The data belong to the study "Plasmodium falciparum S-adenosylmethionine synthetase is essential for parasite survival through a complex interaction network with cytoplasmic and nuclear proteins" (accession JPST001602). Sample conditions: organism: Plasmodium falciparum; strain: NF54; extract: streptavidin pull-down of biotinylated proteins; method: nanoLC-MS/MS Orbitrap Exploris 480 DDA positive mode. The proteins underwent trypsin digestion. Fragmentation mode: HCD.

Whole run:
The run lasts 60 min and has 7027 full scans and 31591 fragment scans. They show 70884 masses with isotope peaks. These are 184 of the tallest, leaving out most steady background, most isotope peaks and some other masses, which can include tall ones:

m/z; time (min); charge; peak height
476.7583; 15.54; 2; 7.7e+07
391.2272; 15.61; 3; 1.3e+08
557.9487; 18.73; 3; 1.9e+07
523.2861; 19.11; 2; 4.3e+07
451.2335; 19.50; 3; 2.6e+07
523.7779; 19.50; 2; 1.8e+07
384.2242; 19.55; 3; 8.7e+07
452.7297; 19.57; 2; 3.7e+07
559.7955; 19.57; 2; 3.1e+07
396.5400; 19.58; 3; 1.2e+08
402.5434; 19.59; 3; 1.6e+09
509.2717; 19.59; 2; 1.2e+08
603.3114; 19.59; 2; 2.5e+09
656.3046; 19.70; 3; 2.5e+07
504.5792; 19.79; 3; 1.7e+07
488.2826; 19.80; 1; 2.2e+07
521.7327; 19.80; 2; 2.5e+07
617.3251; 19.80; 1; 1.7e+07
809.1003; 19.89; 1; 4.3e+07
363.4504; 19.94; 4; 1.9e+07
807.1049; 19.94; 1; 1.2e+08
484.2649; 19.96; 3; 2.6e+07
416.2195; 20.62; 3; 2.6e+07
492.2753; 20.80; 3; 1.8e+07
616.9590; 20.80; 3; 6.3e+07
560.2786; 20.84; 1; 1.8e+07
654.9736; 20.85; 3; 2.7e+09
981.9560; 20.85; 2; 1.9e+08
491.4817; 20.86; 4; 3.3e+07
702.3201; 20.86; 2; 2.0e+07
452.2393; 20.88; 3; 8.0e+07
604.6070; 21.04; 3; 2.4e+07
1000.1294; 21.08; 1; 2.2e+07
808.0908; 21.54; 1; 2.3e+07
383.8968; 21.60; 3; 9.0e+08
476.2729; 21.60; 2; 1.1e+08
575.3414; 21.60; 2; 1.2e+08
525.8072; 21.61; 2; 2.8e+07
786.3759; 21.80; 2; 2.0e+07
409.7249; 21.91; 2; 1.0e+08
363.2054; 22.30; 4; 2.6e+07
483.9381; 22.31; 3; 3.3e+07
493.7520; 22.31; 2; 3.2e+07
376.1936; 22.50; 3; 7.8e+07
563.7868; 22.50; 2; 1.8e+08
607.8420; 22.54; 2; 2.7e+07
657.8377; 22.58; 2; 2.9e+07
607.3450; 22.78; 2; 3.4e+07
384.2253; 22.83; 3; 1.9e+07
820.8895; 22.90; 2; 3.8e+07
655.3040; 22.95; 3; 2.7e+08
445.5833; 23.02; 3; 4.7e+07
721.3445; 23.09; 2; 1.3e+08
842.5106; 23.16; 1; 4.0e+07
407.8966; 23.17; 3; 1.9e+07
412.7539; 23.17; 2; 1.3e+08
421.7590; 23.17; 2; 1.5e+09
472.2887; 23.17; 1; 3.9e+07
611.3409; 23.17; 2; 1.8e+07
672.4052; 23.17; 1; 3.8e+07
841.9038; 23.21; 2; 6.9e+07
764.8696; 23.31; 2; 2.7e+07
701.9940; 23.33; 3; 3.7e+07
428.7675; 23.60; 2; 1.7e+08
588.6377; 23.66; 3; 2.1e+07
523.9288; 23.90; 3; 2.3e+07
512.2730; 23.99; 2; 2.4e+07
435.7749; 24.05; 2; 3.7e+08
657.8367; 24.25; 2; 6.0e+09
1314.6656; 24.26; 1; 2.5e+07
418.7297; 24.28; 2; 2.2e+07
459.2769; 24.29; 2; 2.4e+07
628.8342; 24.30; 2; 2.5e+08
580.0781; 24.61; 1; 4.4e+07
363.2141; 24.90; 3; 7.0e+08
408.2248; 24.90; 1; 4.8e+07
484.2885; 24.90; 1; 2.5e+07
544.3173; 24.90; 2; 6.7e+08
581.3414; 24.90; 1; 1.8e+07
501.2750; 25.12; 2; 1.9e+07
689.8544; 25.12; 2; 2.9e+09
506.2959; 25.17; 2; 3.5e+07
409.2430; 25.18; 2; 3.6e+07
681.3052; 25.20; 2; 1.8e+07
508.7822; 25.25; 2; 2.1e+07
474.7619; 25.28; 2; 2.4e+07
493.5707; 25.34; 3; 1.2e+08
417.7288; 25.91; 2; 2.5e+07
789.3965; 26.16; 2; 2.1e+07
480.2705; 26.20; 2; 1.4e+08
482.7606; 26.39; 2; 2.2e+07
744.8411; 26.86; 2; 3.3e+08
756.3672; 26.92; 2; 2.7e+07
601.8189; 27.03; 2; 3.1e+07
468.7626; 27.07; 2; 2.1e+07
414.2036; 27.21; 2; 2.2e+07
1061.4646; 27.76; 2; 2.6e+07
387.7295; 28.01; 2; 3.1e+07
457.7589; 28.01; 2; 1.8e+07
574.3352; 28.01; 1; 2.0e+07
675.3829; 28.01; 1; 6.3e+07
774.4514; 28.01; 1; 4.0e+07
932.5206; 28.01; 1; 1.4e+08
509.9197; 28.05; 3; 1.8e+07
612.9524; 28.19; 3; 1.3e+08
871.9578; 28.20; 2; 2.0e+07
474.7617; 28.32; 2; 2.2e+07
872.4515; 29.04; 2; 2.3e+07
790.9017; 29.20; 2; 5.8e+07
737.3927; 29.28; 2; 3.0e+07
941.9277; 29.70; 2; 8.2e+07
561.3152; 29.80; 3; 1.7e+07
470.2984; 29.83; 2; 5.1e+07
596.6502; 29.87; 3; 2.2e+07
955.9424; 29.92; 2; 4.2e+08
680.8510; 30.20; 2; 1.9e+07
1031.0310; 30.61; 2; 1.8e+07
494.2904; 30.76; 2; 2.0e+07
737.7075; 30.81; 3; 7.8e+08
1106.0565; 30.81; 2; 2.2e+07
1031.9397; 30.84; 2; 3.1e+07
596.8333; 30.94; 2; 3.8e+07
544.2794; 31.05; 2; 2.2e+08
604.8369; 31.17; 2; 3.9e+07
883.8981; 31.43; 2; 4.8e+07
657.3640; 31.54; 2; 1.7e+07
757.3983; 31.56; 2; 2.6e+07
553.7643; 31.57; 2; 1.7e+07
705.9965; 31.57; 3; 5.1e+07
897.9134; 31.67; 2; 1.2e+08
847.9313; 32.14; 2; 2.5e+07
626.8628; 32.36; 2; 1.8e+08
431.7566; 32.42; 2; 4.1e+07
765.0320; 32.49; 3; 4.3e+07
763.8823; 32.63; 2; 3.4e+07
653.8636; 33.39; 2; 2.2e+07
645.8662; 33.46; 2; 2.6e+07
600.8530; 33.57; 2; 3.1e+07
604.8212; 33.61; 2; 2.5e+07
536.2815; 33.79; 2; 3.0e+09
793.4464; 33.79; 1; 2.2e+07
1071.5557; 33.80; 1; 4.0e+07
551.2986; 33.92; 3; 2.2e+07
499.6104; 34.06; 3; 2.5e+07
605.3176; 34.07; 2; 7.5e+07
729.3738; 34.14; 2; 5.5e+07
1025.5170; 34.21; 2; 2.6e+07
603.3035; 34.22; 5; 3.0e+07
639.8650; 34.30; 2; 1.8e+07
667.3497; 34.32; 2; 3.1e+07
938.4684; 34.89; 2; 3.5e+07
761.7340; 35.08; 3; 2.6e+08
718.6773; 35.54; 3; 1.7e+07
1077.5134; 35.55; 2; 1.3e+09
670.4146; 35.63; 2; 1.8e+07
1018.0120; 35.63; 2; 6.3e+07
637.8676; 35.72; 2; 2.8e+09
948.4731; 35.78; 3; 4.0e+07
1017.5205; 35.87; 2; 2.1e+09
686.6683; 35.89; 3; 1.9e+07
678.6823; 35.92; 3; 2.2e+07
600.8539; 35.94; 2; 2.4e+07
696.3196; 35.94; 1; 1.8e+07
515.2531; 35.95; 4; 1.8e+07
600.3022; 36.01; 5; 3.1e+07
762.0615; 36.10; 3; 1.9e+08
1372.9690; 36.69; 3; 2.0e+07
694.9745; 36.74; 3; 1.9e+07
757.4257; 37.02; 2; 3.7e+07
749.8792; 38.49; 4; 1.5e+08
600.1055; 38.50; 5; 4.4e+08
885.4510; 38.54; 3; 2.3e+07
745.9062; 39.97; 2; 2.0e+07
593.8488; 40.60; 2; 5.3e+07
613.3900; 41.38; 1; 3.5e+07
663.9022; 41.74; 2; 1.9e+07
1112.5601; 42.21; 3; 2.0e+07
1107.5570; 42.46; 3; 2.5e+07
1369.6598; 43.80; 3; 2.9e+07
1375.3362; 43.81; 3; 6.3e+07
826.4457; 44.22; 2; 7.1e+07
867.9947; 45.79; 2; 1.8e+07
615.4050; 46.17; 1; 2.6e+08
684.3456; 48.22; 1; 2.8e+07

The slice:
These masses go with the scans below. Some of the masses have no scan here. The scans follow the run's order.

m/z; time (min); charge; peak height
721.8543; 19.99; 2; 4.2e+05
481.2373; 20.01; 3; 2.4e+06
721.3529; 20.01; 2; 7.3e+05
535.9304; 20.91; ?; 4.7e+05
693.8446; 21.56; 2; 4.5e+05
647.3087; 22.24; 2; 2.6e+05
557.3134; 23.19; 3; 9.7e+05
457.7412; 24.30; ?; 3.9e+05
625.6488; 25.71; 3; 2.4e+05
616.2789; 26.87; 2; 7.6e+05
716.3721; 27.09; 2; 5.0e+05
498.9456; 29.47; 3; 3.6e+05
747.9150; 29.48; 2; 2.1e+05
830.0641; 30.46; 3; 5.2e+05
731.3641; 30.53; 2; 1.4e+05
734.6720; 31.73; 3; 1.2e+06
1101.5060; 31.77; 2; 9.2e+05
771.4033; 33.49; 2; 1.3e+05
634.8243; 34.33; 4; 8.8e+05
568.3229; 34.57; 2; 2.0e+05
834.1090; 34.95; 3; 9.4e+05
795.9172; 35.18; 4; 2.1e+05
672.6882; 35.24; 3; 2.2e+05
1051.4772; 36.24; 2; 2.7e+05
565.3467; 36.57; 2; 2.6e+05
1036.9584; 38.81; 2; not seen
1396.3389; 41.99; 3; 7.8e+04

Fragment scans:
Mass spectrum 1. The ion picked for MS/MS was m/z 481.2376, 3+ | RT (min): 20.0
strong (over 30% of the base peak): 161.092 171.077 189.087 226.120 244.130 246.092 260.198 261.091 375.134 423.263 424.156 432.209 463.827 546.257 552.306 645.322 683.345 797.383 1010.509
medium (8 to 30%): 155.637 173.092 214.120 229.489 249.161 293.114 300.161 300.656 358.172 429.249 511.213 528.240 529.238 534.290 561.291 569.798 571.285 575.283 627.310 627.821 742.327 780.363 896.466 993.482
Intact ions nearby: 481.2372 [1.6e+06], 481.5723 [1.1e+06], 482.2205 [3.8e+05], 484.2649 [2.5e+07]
Candidate sequences:
1. STDKNVNMEYIK | 99%
Peak identities:
a(2)	161.092
y(5)	683.345
b(5)	546.257
y(4)	552.306
y(3)	423.263
y(6)	797.383
y(2)	260.198
b(2)	189.087
int DK	244.130
b(6)	645.322
int MEY	424.156
y(8)	1010.509
b(2)-H2O	171.077
int ME	261.091
int NM	246.092
int NME	375.134
b(4)	432.209
y(9)²⁺	569.798
int NV	214.120
int DKN	358.172
y(10)²⁺	627.310
y(7)	896.466
y(4)-H2O	534.290
y(8)-NH3	993.482
b(7)-NH3	742.327
int EY	293.114
b(5)-H2O	528.240
y(9)-NH3²⁺	561.291
y(6)-NH3	780.363

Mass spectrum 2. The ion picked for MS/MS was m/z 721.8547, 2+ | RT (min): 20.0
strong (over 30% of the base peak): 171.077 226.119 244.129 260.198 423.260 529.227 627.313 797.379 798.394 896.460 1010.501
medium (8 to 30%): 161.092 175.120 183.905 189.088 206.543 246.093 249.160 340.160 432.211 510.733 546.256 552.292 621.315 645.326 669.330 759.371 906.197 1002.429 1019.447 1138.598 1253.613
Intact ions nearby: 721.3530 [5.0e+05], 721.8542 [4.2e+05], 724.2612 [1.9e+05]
Candidate sequences:
1. STDKNVNMEYIK as its M+1 isotope | 99%
Peak identities:
y(8)	1010.501
y(2)	260.198
y(7)	896.460
y(6)	797.379
int DK	244.129
y(3)	423.260
y(10)²⁺	627.313
b(2)-H2O	171.077
b(5)-NH3	529.227
b(9)	1019.447
b(7)	759.371
a(2)	161.092
b(2)	189.088
b(5)	546.256
y(11)-NH3²⁺	669.330
b(9)-NH3	1002.429
b(4)	432.211
y(9)	1138.598
y(10)	1253.613
int NM	246.093
b(6)	645.326
y(4)	552.292

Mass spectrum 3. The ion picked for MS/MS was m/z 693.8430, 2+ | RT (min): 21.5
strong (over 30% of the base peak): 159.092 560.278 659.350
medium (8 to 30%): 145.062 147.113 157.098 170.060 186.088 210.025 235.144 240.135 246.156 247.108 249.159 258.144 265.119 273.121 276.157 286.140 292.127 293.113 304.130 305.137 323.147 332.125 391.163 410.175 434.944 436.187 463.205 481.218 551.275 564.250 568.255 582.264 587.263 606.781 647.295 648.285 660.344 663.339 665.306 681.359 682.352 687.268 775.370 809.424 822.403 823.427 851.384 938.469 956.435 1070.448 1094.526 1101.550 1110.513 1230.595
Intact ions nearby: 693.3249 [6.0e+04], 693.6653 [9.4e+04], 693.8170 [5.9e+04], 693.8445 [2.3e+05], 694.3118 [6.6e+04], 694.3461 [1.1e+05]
Candidate sequences:
1. GVEYEKLYEEK | 99%
Peak identities:
y(8)	1101.550
b(2)	157.098
y(2)	276.157
a(3)	258.144
y(9)	1230.595
b(3)	286.140
y(1)	147.113
y(5)-H2O	663.339
y(8)²⁺	551.275

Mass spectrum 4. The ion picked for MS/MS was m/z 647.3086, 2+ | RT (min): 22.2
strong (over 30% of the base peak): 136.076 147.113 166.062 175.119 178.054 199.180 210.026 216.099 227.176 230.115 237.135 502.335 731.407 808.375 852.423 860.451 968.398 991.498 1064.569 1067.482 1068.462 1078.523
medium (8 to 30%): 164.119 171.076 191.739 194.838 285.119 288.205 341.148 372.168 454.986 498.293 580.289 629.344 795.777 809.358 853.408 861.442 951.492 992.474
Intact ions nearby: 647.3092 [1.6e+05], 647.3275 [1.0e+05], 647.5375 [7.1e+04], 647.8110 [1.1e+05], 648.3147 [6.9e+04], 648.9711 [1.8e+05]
Candidate sequences:
1. TNSMENDTIIR | 99%
Peak identities:
y(7)	860.451
y(9)	1078.523
b(2)	216.099
y(6)	731.407
y(1)	175.119
y(8)	991.498
y(4)	502.335
y(2)	288.205
b(3)-H2O	285.119

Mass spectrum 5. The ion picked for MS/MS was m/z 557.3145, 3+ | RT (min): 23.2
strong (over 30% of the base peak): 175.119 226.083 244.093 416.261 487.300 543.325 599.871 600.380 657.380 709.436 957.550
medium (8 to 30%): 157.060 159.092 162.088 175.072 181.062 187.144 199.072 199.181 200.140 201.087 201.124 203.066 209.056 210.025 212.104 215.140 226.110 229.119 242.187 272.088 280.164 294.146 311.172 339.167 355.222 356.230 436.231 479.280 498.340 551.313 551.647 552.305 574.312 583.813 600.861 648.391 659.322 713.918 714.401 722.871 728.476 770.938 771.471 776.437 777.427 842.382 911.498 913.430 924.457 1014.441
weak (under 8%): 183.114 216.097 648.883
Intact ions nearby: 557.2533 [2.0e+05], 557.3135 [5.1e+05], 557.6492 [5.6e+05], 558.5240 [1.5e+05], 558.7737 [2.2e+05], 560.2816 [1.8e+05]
Candidate sequences:
1. ENIDLKNDKLALQR | 99%
Peak identities:
y(4)	487.300
y(5)	600.380
y(11)²⁺	657.380
b(2)-H2O	226.083
b(2)	244.093
y(10)²⁺	599.871
y(8)	957.550
y(9)²⁺	543.325
y(3)	416.261
y(1)	175.119
prec-NH3³⁺	551.647
y(12)²⁺	713.918
prec-H2O³⁺	551.313
y(6)	728.476
b(3)-H2O	339.167
int ID-CO	201.124
int ID	229.119
y(6)-NH3²⁺	356.230
y(13)²⁺	770.938
y(8)²⁺	479.280
b(10)-NH3²⁺	583.813
b(8)-H2O	924.457
int LK	242.187
a(2)	216.097

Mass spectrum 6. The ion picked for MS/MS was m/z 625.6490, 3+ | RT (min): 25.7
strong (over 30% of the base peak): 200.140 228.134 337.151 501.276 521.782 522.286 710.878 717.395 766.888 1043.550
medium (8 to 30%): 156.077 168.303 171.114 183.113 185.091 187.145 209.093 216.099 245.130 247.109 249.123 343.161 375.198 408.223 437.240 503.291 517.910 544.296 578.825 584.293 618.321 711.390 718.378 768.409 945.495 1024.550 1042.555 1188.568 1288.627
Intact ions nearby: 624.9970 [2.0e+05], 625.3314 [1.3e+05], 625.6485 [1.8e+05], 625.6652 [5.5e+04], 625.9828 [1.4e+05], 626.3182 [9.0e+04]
Candidate sequences:
1. INDPFTNENIVDKGNGK | 90%
Peak identities:
y(14)²⁺	766.888
b(2)	228.134
a(2)	200.140
y(7)	717.395
y(6)	618.321
b(3)	343.161
y(5)	503.291
y(4)	375.198

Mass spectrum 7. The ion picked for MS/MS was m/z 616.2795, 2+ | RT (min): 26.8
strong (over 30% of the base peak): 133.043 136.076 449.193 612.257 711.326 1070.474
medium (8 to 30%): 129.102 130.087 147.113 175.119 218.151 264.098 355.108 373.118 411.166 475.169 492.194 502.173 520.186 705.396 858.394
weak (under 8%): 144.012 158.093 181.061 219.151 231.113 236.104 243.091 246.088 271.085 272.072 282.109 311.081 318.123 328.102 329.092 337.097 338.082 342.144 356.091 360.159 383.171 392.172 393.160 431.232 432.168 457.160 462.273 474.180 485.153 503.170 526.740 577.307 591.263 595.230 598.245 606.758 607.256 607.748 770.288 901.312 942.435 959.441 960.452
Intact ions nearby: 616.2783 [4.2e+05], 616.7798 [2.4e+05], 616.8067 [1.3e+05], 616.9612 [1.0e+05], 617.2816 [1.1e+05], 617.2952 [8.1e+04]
Candidate sequences:
1. C[Pyro-carbamidomethyl]GYYKDMLAK | 35%
Peak identities:
immonium Y	136.076
y(1)-H2O	129.102
y(1)	147.113
y(1)-NH3	130.087
y(6)	705.396
y(2)	218.151
b(6)	770.288
y(5)	577.307
b(7)	901.312
y(4)	462.273

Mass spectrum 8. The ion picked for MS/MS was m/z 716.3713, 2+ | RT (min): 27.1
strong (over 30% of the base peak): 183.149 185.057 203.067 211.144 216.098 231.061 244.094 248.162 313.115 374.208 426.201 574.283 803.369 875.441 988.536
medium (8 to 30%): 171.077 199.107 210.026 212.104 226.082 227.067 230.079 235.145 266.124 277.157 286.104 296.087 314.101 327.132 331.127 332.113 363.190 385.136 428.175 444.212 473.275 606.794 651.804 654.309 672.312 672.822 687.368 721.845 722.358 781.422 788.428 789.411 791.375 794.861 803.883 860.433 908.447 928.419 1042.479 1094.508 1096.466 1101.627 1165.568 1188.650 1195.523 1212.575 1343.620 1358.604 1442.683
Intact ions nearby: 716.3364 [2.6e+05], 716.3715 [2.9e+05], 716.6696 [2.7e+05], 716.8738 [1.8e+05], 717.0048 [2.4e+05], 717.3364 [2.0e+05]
Candidate sequences:
1. NESLISTLPNDTK | 99%
Peak identities:
y(5)	574.283
int LP-CO	183.149
y(2)	248.162
b(3)-H2O	313.115
y(8)	875.441
b(2)	244.094
int LP	211.144
y(9)	988.536
b(4)-H2O	426.201
a(2)	216.098
b(3)	331.127
y(11)	1188.650
y(6)	687.368
b(2)-H2O	226.082
y(3)	363.190
int PND	327.132
y(10)	1101.627
b(4)	444.212
b(3)-NH3	314.101
int ND	230.079
b(2)-NH3	227.067
y(7)	788.428
int PN	212.104
Further peaks fit a co-eluting peptide: DDTPIYVMGINHHQYDTK [z=3] - b(2) 231.061, b(3) 332.113, y(5) 654.309, y(6) 791.375, y(8) 1042.479, y(10) 1212.575, y(11) 1343.620, y(12) 1442.683

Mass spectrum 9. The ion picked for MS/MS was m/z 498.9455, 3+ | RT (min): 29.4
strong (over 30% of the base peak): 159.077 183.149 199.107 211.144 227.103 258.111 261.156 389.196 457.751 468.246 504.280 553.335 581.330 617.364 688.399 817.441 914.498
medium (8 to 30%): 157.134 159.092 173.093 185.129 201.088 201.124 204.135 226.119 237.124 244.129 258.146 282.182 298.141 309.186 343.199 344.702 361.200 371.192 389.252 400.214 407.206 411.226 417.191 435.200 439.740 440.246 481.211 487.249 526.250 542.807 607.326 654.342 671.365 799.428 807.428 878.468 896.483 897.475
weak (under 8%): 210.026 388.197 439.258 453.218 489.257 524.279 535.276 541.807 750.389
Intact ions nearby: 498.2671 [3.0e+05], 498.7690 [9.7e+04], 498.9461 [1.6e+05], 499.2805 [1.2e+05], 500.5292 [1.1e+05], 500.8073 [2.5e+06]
Candidate sequences:
1. PLAEGLPEAIDKNK | 99%
Peak identities:
y(8)	914.498
a(2)	183.149
y(8)²⁺	457.751
int AEG	258.111
a(6)	553.335
y(6)	688.399
int PE	227.103
b(6)	581.330
b(2)	211.144
b(5)	468.246
y(4)	504.280
y(5)	617.364
int PE-CO	199.107
y(2)	261.156
y(7)	817.441
b(3)	282.182
y(2)-NH3	244.129
b(4)	411.226
y(3)	389.252
int AE	201.088
int PEA	298.141
int LAEG	371.192
int LA-CO	157.134
int PEAID	526.250
y(7)-H2O	799.428
int LA	185.129
int PEAIDK	654.342
y(6)²⁺	344.702
b(8)	807.428
int AE-CO	173.093
y(10)²⁺	542.807
y(6)-NH3	671.365
y(5)²⁺	309.186
b(9)	878.468
y(4)-NH3	487.249
y(8)-NH3	897.475
y(8)-H2O	896.483
y(7)-H2O²⁺	400.214
y(11)²⁺	607.326

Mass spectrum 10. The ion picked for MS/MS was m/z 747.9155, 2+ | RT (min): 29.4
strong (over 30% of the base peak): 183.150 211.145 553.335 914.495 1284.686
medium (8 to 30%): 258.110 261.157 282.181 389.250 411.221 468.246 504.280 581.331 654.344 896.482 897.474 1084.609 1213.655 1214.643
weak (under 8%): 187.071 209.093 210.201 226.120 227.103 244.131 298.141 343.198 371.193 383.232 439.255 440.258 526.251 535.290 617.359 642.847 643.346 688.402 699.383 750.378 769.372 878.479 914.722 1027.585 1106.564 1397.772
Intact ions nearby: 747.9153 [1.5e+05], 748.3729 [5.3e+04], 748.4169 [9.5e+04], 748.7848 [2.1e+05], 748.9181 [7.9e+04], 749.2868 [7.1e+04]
The same neutral mass as scan 9, in a different charge state and at about the same time. Recurring here: that scan's b(6), b(9), y(2), y(3), y(4), y(5), y(6) and y(8).
Candidate sequences:
1. PLAEGLPEAIDKNK | 99%
Peak identities:
y(8)	914.495
a(2)	183.150
b(2)	211.145
y(12)	1284.686
a(6)	553.335
b(3)	282.181
b(4)	411.221
y(10)	1084.609
b(6)	581.331
b(5)	468.246
y(11)	1213.655
y(2)	261.157
int AEG	258.110
y(4)	504.280
y(8)-NH3	897.474
int PEAIDK	654.344
y(3)	389.250
y(8)-H2O	896.482
y(9)	1027.585
int LAEG	371.193
y(6)	688.402
a(4)	383.232
y(2)-NH3	244.131
int PEAID	526.251
y(13)	1397.772
y(12)²⁺ iso1	643.346
y(13)²⁺	699.383
b(9)	878.479
int PEA	298.141
int PE	227.103
y(5)	617.359
y(12)²⁺	642.847
b(11)	1106.564
int PE-H2O	209.093
int EG	187.071

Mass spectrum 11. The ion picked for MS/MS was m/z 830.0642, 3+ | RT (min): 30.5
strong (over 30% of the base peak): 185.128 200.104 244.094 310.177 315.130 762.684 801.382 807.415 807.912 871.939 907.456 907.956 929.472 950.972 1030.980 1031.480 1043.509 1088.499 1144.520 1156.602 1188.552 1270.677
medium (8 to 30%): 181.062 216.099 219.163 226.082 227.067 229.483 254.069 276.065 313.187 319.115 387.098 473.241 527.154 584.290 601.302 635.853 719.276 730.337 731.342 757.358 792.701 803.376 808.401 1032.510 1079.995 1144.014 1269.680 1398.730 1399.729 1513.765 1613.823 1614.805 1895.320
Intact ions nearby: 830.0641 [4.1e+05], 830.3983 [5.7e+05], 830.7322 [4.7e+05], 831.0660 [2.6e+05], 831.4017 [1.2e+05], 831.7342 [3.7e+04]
Candidate sequences:
1. IAQDC[Carbamidomethyl]SAETNELLNKAEQYYK | 99%
Peak identities:
b(2)	185.128
y(18)²⁺	1088.499
y(17)²⁺ iso1	1031.480
y(13)²⁺ iso1	807.912
y(16)²⁺	950.972
y(9)	1156.602
y(6)	801.382
y(15)²⁺ iso1	907.956
int QD	244.094
y(8)	1043.509
y(19)-NH3²⁺ iso1	1144.520
y(2)	310.177
y(15)²⁺	907.456
y(13)²⁺	807.415
y(17)²⁺	1030.980
y(14)²⁺	871.939
int AQ	200.104
int AQD	315.130
y(7)	929.472
y(3)	473.241
y(13)	1613.823
b(3)	313.187
y(11) iso1	1399.729
y(4)	601.302
y(18)-NH3²⁺	1079.995
int DC[Carbamidomethyl]	276.065
y(19)-NH3²⁺	1144.014
y(10)	1269.680
y(11)	1398.730
y(5)	730.337
int TN	216.099

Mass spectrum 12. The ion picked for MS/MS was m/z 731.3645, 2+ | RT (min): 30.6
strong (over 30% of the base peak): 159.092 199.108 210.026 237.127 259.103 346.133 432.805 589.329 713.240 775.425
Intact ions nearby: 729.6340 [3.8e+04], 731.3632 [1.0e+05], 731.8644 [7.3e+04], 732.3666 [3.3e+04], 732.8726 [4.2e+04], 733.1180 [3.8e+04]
Candidate sequences:
1. SGNSPLMWSIQNK | 90%
Peak identities:
b(4)	346.133
immonium W	159.092
y(6)	775.425
b(3)	259.103
y(5)	589.329

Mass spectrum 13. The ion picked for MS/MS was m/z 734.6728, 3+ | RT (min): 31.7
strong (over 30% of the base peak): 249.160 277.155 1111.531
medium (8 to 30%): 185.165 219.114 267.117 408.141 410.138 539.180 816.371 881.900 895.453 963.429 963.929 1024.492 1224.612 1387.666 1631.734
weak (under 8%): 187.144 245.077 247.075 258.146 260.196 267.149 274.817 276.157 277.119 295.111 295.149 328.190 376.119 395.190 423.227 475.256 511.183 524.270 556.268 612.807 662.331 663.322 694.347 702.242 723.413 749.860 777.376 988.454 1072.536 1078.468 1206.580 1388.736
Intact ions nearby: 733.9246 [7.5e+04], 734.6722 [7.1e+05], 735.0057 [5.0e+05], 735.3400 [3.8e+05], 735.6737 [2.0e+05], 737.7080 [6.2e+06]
Candidate sequences:
1. YLYMDEYLSEGDKATFEK | 99%
Peak identities:
a(2)	249.160
y(10)	1111.531
b(2)	277.155
b(16)²⁺	963.929
y(11)	1224.612
y(8)	895.453
y(14)²⁺	816.371
int YM-CO	267.117
y(16)²⁺	963.429
int DEY	408.141
y(15)²⁺	881.900
int YMD	410.138
int YMDE	539.180
y(12)	1387.666
y(9)	1024.492
y(14)	1631.734
y(12)²⁺	694.347
int DE	245.077
int MDE	376.119
int YM	295.111
y(6)	723.413
int FE	277.119
y(11)²⁺	612.807
y(10)²⁺	556.268
y(2)	276.157
y(3)	423.227
y(11)-H2O	1206.580
y(2)-H2O	258.146
int MD	247.075
y(13)-H2O²⁺	749.860
y(4)	524.270

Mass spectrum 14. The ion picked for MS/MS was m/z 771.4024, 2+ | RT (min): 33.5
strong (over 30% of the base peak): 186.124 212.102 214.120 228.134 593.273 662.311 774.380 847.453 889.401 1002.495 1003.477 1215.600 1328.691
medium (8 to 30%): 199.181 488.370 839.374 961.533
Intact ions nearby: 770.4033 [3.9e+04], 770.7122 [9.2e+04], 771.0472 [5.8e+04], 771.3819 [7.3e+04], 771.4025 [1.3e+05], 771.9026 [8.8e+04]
Candidate sequences:
1. NVLNVLDINNEER | 90%
Peak identities:
a(2)	186.124
y(8)	1002.495
b(2)	214.120
y(7)	889.401
y(10)	1215.600
y(6)	774.380
y(11)	1328.691
int LN	228.134

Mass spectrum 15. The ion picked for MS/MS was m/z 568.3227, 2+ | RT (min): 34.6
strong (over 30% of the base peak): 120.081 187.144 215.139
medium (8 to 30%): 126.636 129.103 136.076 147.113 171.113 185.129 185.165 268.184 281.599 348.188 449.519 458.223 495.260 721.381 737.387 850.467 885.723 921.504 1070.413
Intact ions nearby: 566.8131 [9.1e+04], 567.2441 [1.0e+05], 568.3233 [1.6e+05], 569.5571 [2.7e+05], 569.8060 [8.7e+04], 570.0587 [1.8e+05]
Candidate sequences:
1. TLAIELFNSK | 99%
Peak identities:
a(2)	187.144
b(2)	215.139
immonium F	120.081
y(1)-H2O	129.103
y(8)	921.504
y(1)	147.113
y(3)	348.188
y(6)	737.387
y(4)	495.260
y(7)	850.467
int LA	185.129

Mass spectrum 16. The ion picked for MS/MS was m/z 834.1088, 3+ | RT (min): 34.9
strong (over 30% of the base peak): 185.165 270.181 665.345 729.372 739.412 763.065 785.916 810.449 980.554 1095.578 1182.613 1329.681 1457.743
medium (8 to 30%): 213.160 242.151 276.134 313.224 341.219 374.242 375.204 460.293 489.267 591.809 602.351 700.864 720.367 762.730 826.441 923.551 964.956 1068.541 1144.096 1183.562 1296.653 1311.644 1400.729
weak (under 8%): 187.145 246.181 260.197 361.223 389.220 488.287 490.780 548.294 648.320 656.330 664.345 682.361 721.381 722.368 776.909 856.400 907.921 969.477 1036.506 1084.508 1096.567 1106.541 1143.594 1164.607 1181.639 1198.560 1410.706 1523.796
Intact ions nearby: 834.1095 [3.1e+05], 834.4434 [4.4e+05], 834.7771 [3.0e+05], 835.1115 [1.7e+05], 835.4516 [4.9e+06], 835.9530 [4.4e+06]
Candidate sequences:
1. LTPPLC[Carbamidomethyl]ITKEQLDEC[Carbamidomethyl]TEIIVK | 60%
Peak identities:
y(11)-H2O	1329.681
y(19)³⁺ iso1	763.065
y(11)-H2O²⁺	665.345
y(19)³⁺	762.730
y(19)²⁺ iso1	1144.096
a(2)	187.145
y(9)	1106.541
y(19)²⁺	1143.594
y(2)	246.181
b(6)-H2O	664.345
b(6)	682.361

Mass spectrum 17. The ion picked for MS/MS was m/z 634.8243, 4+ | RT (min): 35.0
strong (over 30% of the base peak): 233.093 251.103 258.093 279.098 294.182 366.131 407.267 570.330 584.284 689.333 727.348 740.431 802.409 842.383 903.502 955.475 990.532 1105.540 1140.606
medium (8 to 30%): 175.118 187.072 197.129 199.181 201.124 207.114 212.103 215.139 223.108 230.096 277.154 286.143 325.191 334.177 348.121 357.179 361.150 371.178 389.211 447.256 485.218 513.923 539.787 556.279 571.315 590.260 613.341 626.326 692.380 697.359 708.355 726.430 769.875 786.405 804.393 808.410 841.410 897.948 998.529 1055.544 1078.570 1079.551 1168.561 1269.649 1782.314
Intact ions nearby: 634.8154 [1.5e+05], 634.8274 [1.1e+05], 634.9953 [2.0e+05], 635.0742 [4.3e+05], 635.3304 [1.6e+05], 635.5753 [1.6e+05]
Candidate sequences:
1. KSDQMVLPVPC[Carbamidomethyl]LNVIN[Deamidated]GGSHAGNK | 90%
Peak identities:
b(7)	802.409
y(9)	842.383
int PVP	294.182
int PC[Carbamidomethyl]LNV	584.284
b(6)	689.333
y(10)	955.475
int LPVP	407.267
y(8)	727.348
y(15)²⁺	769.875
int PC[Carbamidomethyl]LN	485.218
b(9)	998.529
b(10)-NH3²⁺	539.787
b(5)	590.260
b(10)-NH3	1078.570
y(12)	1168.561
y(4)	389.211

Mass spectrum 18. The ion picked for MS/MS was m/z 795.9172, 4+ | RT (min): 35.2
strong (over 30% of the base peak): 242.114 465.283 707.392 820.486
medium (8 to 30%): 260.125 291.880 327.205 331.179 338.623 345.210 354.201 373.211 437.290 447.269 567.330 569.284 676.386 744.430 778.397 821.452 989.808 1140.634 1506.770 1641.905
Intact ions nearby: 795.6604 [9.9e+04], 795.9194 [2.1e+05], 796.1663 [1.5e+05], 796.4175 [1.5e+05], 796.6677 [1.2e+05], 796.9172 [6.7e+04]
Candidate sequences:
1. TTGIVLDSGDGVSHTVPIYEGYVLPHAINR | 60%
Peak identities:
y(6)	707.392
b(3)-H2O	242.114
y(7)	820.486
y(6)²⁺	354.201
y(14)²⁺	821.452
y(14)	1641.905
b(4)	373.211
b(3)	260.125

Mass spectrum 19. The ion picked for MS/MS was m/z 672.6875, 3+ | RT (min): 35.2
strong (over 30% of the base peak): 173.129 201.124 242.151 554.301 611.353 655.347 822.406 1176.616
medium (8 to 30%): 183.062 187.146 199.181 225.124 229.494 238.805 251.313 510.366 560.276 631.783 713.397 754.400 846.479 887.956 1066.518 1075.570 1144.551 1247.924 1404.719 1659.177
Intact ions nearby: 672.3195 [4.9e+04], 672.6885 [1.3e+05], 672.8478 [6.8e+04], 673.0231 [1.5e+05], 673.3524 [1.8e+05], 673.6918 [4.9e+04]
Candidate sequences:
1. LQLQEDLTNDIC[Carbamidomethyl]NALKK | 90%
Peak identities:
b(2)	242.151
y(10)	1176.616
y(14)-H2O²⁺	822.406
y(9)	1075.570
y(15)²⁺	887.956
y(7)	846.479
y(12)	1404.719
b(2)-NH3	225.124

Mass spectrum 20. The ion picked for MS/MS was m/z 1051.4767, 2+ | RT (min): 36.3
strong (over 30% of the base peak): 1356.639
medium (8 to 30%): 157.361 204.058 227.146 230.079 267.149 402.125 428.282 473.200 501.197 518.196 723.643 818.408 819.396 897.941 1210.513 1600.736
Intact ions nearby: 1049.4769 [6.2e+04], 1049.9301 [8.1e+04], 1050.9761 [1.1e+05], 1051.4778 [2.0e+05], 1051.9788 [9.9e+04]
Candidate sequences:
1. NDDGVMLPMYFSNNENIK as its M+1 isotope | 90%
Peak identities:
y(11)	1356.639
y(13)	1600.736
b(4)	402.125
y(7)	818.408
b(5)	501.197
b(2)	230.079
a(5)	473.200

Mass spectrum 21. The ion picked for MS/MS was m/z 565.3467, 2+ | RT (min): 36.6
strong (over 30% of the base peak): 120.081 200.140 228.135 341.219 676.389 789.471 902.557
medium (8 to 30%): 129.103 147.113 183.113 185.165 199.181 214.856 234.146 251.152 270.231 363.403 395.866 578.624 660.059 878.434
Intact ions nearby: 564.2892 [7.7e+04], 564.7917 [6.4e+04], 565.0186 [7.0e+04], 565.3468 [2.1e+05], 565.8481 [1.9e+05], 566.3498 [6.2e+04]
Candidate sequences:
1. NLIILDTLSK | 99%
Peak identities:
a(2)	200.140
b(2)	228.135
y(8)	902.557
y(7)	789.471
y(6)	676.389
b(3)	341.219
y(1)-H2O	129.103
y(2)	234.146
y(1)	147.113

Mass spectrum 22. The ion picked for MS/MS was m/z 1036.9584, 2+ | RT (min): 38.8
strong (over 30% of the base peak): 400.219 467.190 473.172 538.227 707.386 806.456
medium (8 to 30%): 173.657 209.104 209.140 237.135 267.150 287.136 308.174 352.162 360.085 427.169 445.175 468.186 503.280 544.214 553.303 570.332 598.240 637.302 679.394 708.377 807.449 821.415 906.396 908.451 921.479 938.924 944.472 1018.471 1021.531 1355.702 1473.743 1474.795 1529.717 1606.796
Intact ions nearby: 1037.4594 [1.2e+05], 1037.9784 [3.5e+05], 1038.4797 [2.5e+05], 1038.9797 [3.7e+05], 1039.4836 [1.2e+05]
Candidate sequences:
1. C[Pyro-carbamidomethyl]DTLASNC[Carbamidomethyl]FLSGNFNIEK | 40%
Peak identities:
b(4)	473.172
y(8)	908.451
y(13)	1529.717
y(9)	1021.531
a(4)	445.175
y(7)	821.415
b(5)	544.214
b(3)	360.085
y(4)	503.280

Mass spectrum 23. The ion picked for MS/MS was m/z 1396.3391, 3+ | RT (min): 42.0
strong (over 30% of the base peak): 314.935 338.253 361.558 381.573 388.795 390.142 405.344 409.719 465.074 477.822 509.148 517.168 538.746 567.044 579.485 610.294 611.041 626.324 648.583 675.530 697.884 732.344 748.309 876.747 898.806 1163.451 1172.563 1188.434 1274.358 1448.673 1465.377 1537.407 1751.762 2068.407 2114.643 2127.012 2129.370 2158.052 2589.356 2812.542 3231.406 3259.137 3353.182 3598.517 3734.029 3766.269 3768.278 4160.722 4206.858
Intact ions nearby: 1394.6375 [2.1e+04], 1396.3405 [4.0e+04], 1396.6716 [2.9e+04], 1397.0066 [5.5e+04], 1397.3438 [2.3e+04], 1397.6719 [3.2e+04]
Candidate sequences: no reliable match

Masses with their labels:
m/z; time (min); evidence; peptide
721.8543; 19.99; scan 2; STDKNVNMEYIK as its M+1 isotope
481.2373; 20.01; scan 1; STDKNVNMEYIK
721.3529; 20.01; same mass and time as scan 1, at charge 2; STDKNVNMEYIK
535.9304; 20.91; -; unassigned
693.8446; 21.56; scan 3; GVEYEKLYEEK
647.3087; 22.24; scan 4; TNSMENDTIIR
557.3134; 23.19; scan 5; ENIDLKNDKLALQR
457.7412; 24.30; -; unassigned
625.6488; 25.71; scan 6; INDPFTNENIVDKGNGK
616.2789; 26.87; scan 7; C[Pyro-carbamidomethyl]GYYKDMLAK (only a guess)
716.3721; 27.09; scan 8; NESLISTLPNDTK
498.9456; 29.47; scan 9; PLAEGLPEAIDKNK
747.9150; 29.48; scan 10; PLAEGLPEAIDKNK
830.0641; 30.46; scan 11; IAQDC[Carbamidomethyl]SAETNELLNKAEQYYK
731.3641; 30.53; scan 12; SGNSPLMWSIQNK
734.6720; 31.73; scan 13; YLYMDEYLSEGDKATFEK
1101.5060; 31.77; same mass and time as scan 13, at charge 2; YLYMDEYLSEGDKATFEK
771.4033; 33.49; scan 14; NVLNVLDINNEER
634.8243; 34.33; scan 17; KSDQMVLPVPC[Carbamidomethyl]LNVIN[Deamidated]GGSHAGNK
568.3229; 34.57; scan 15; TLAIELFNSK
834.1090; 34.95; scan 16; LTPPLC[Carbamidomethyl]ITKEQLDEC[Carbamidomethyl]TEIIVK (uncertain)
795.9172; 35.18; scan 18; TTGIVLDSGDGVSHTVPIYEGYVLPHAINR (uncertain)
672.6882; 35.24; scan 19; LQLQEDLTNDIC[Carbamidomethyl]NALKK
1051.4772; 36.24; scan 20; NDDGVMLPMYFSNNENIK as its M+1 isotope
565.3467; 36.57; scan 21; NLIILDTLSK
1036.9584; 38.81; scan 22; C[Pyro-carbamidomethyl]DTLASNC[Carbamidomethyl]FLSGNFNIEK (only a guess)
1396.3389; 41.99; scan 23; unassigned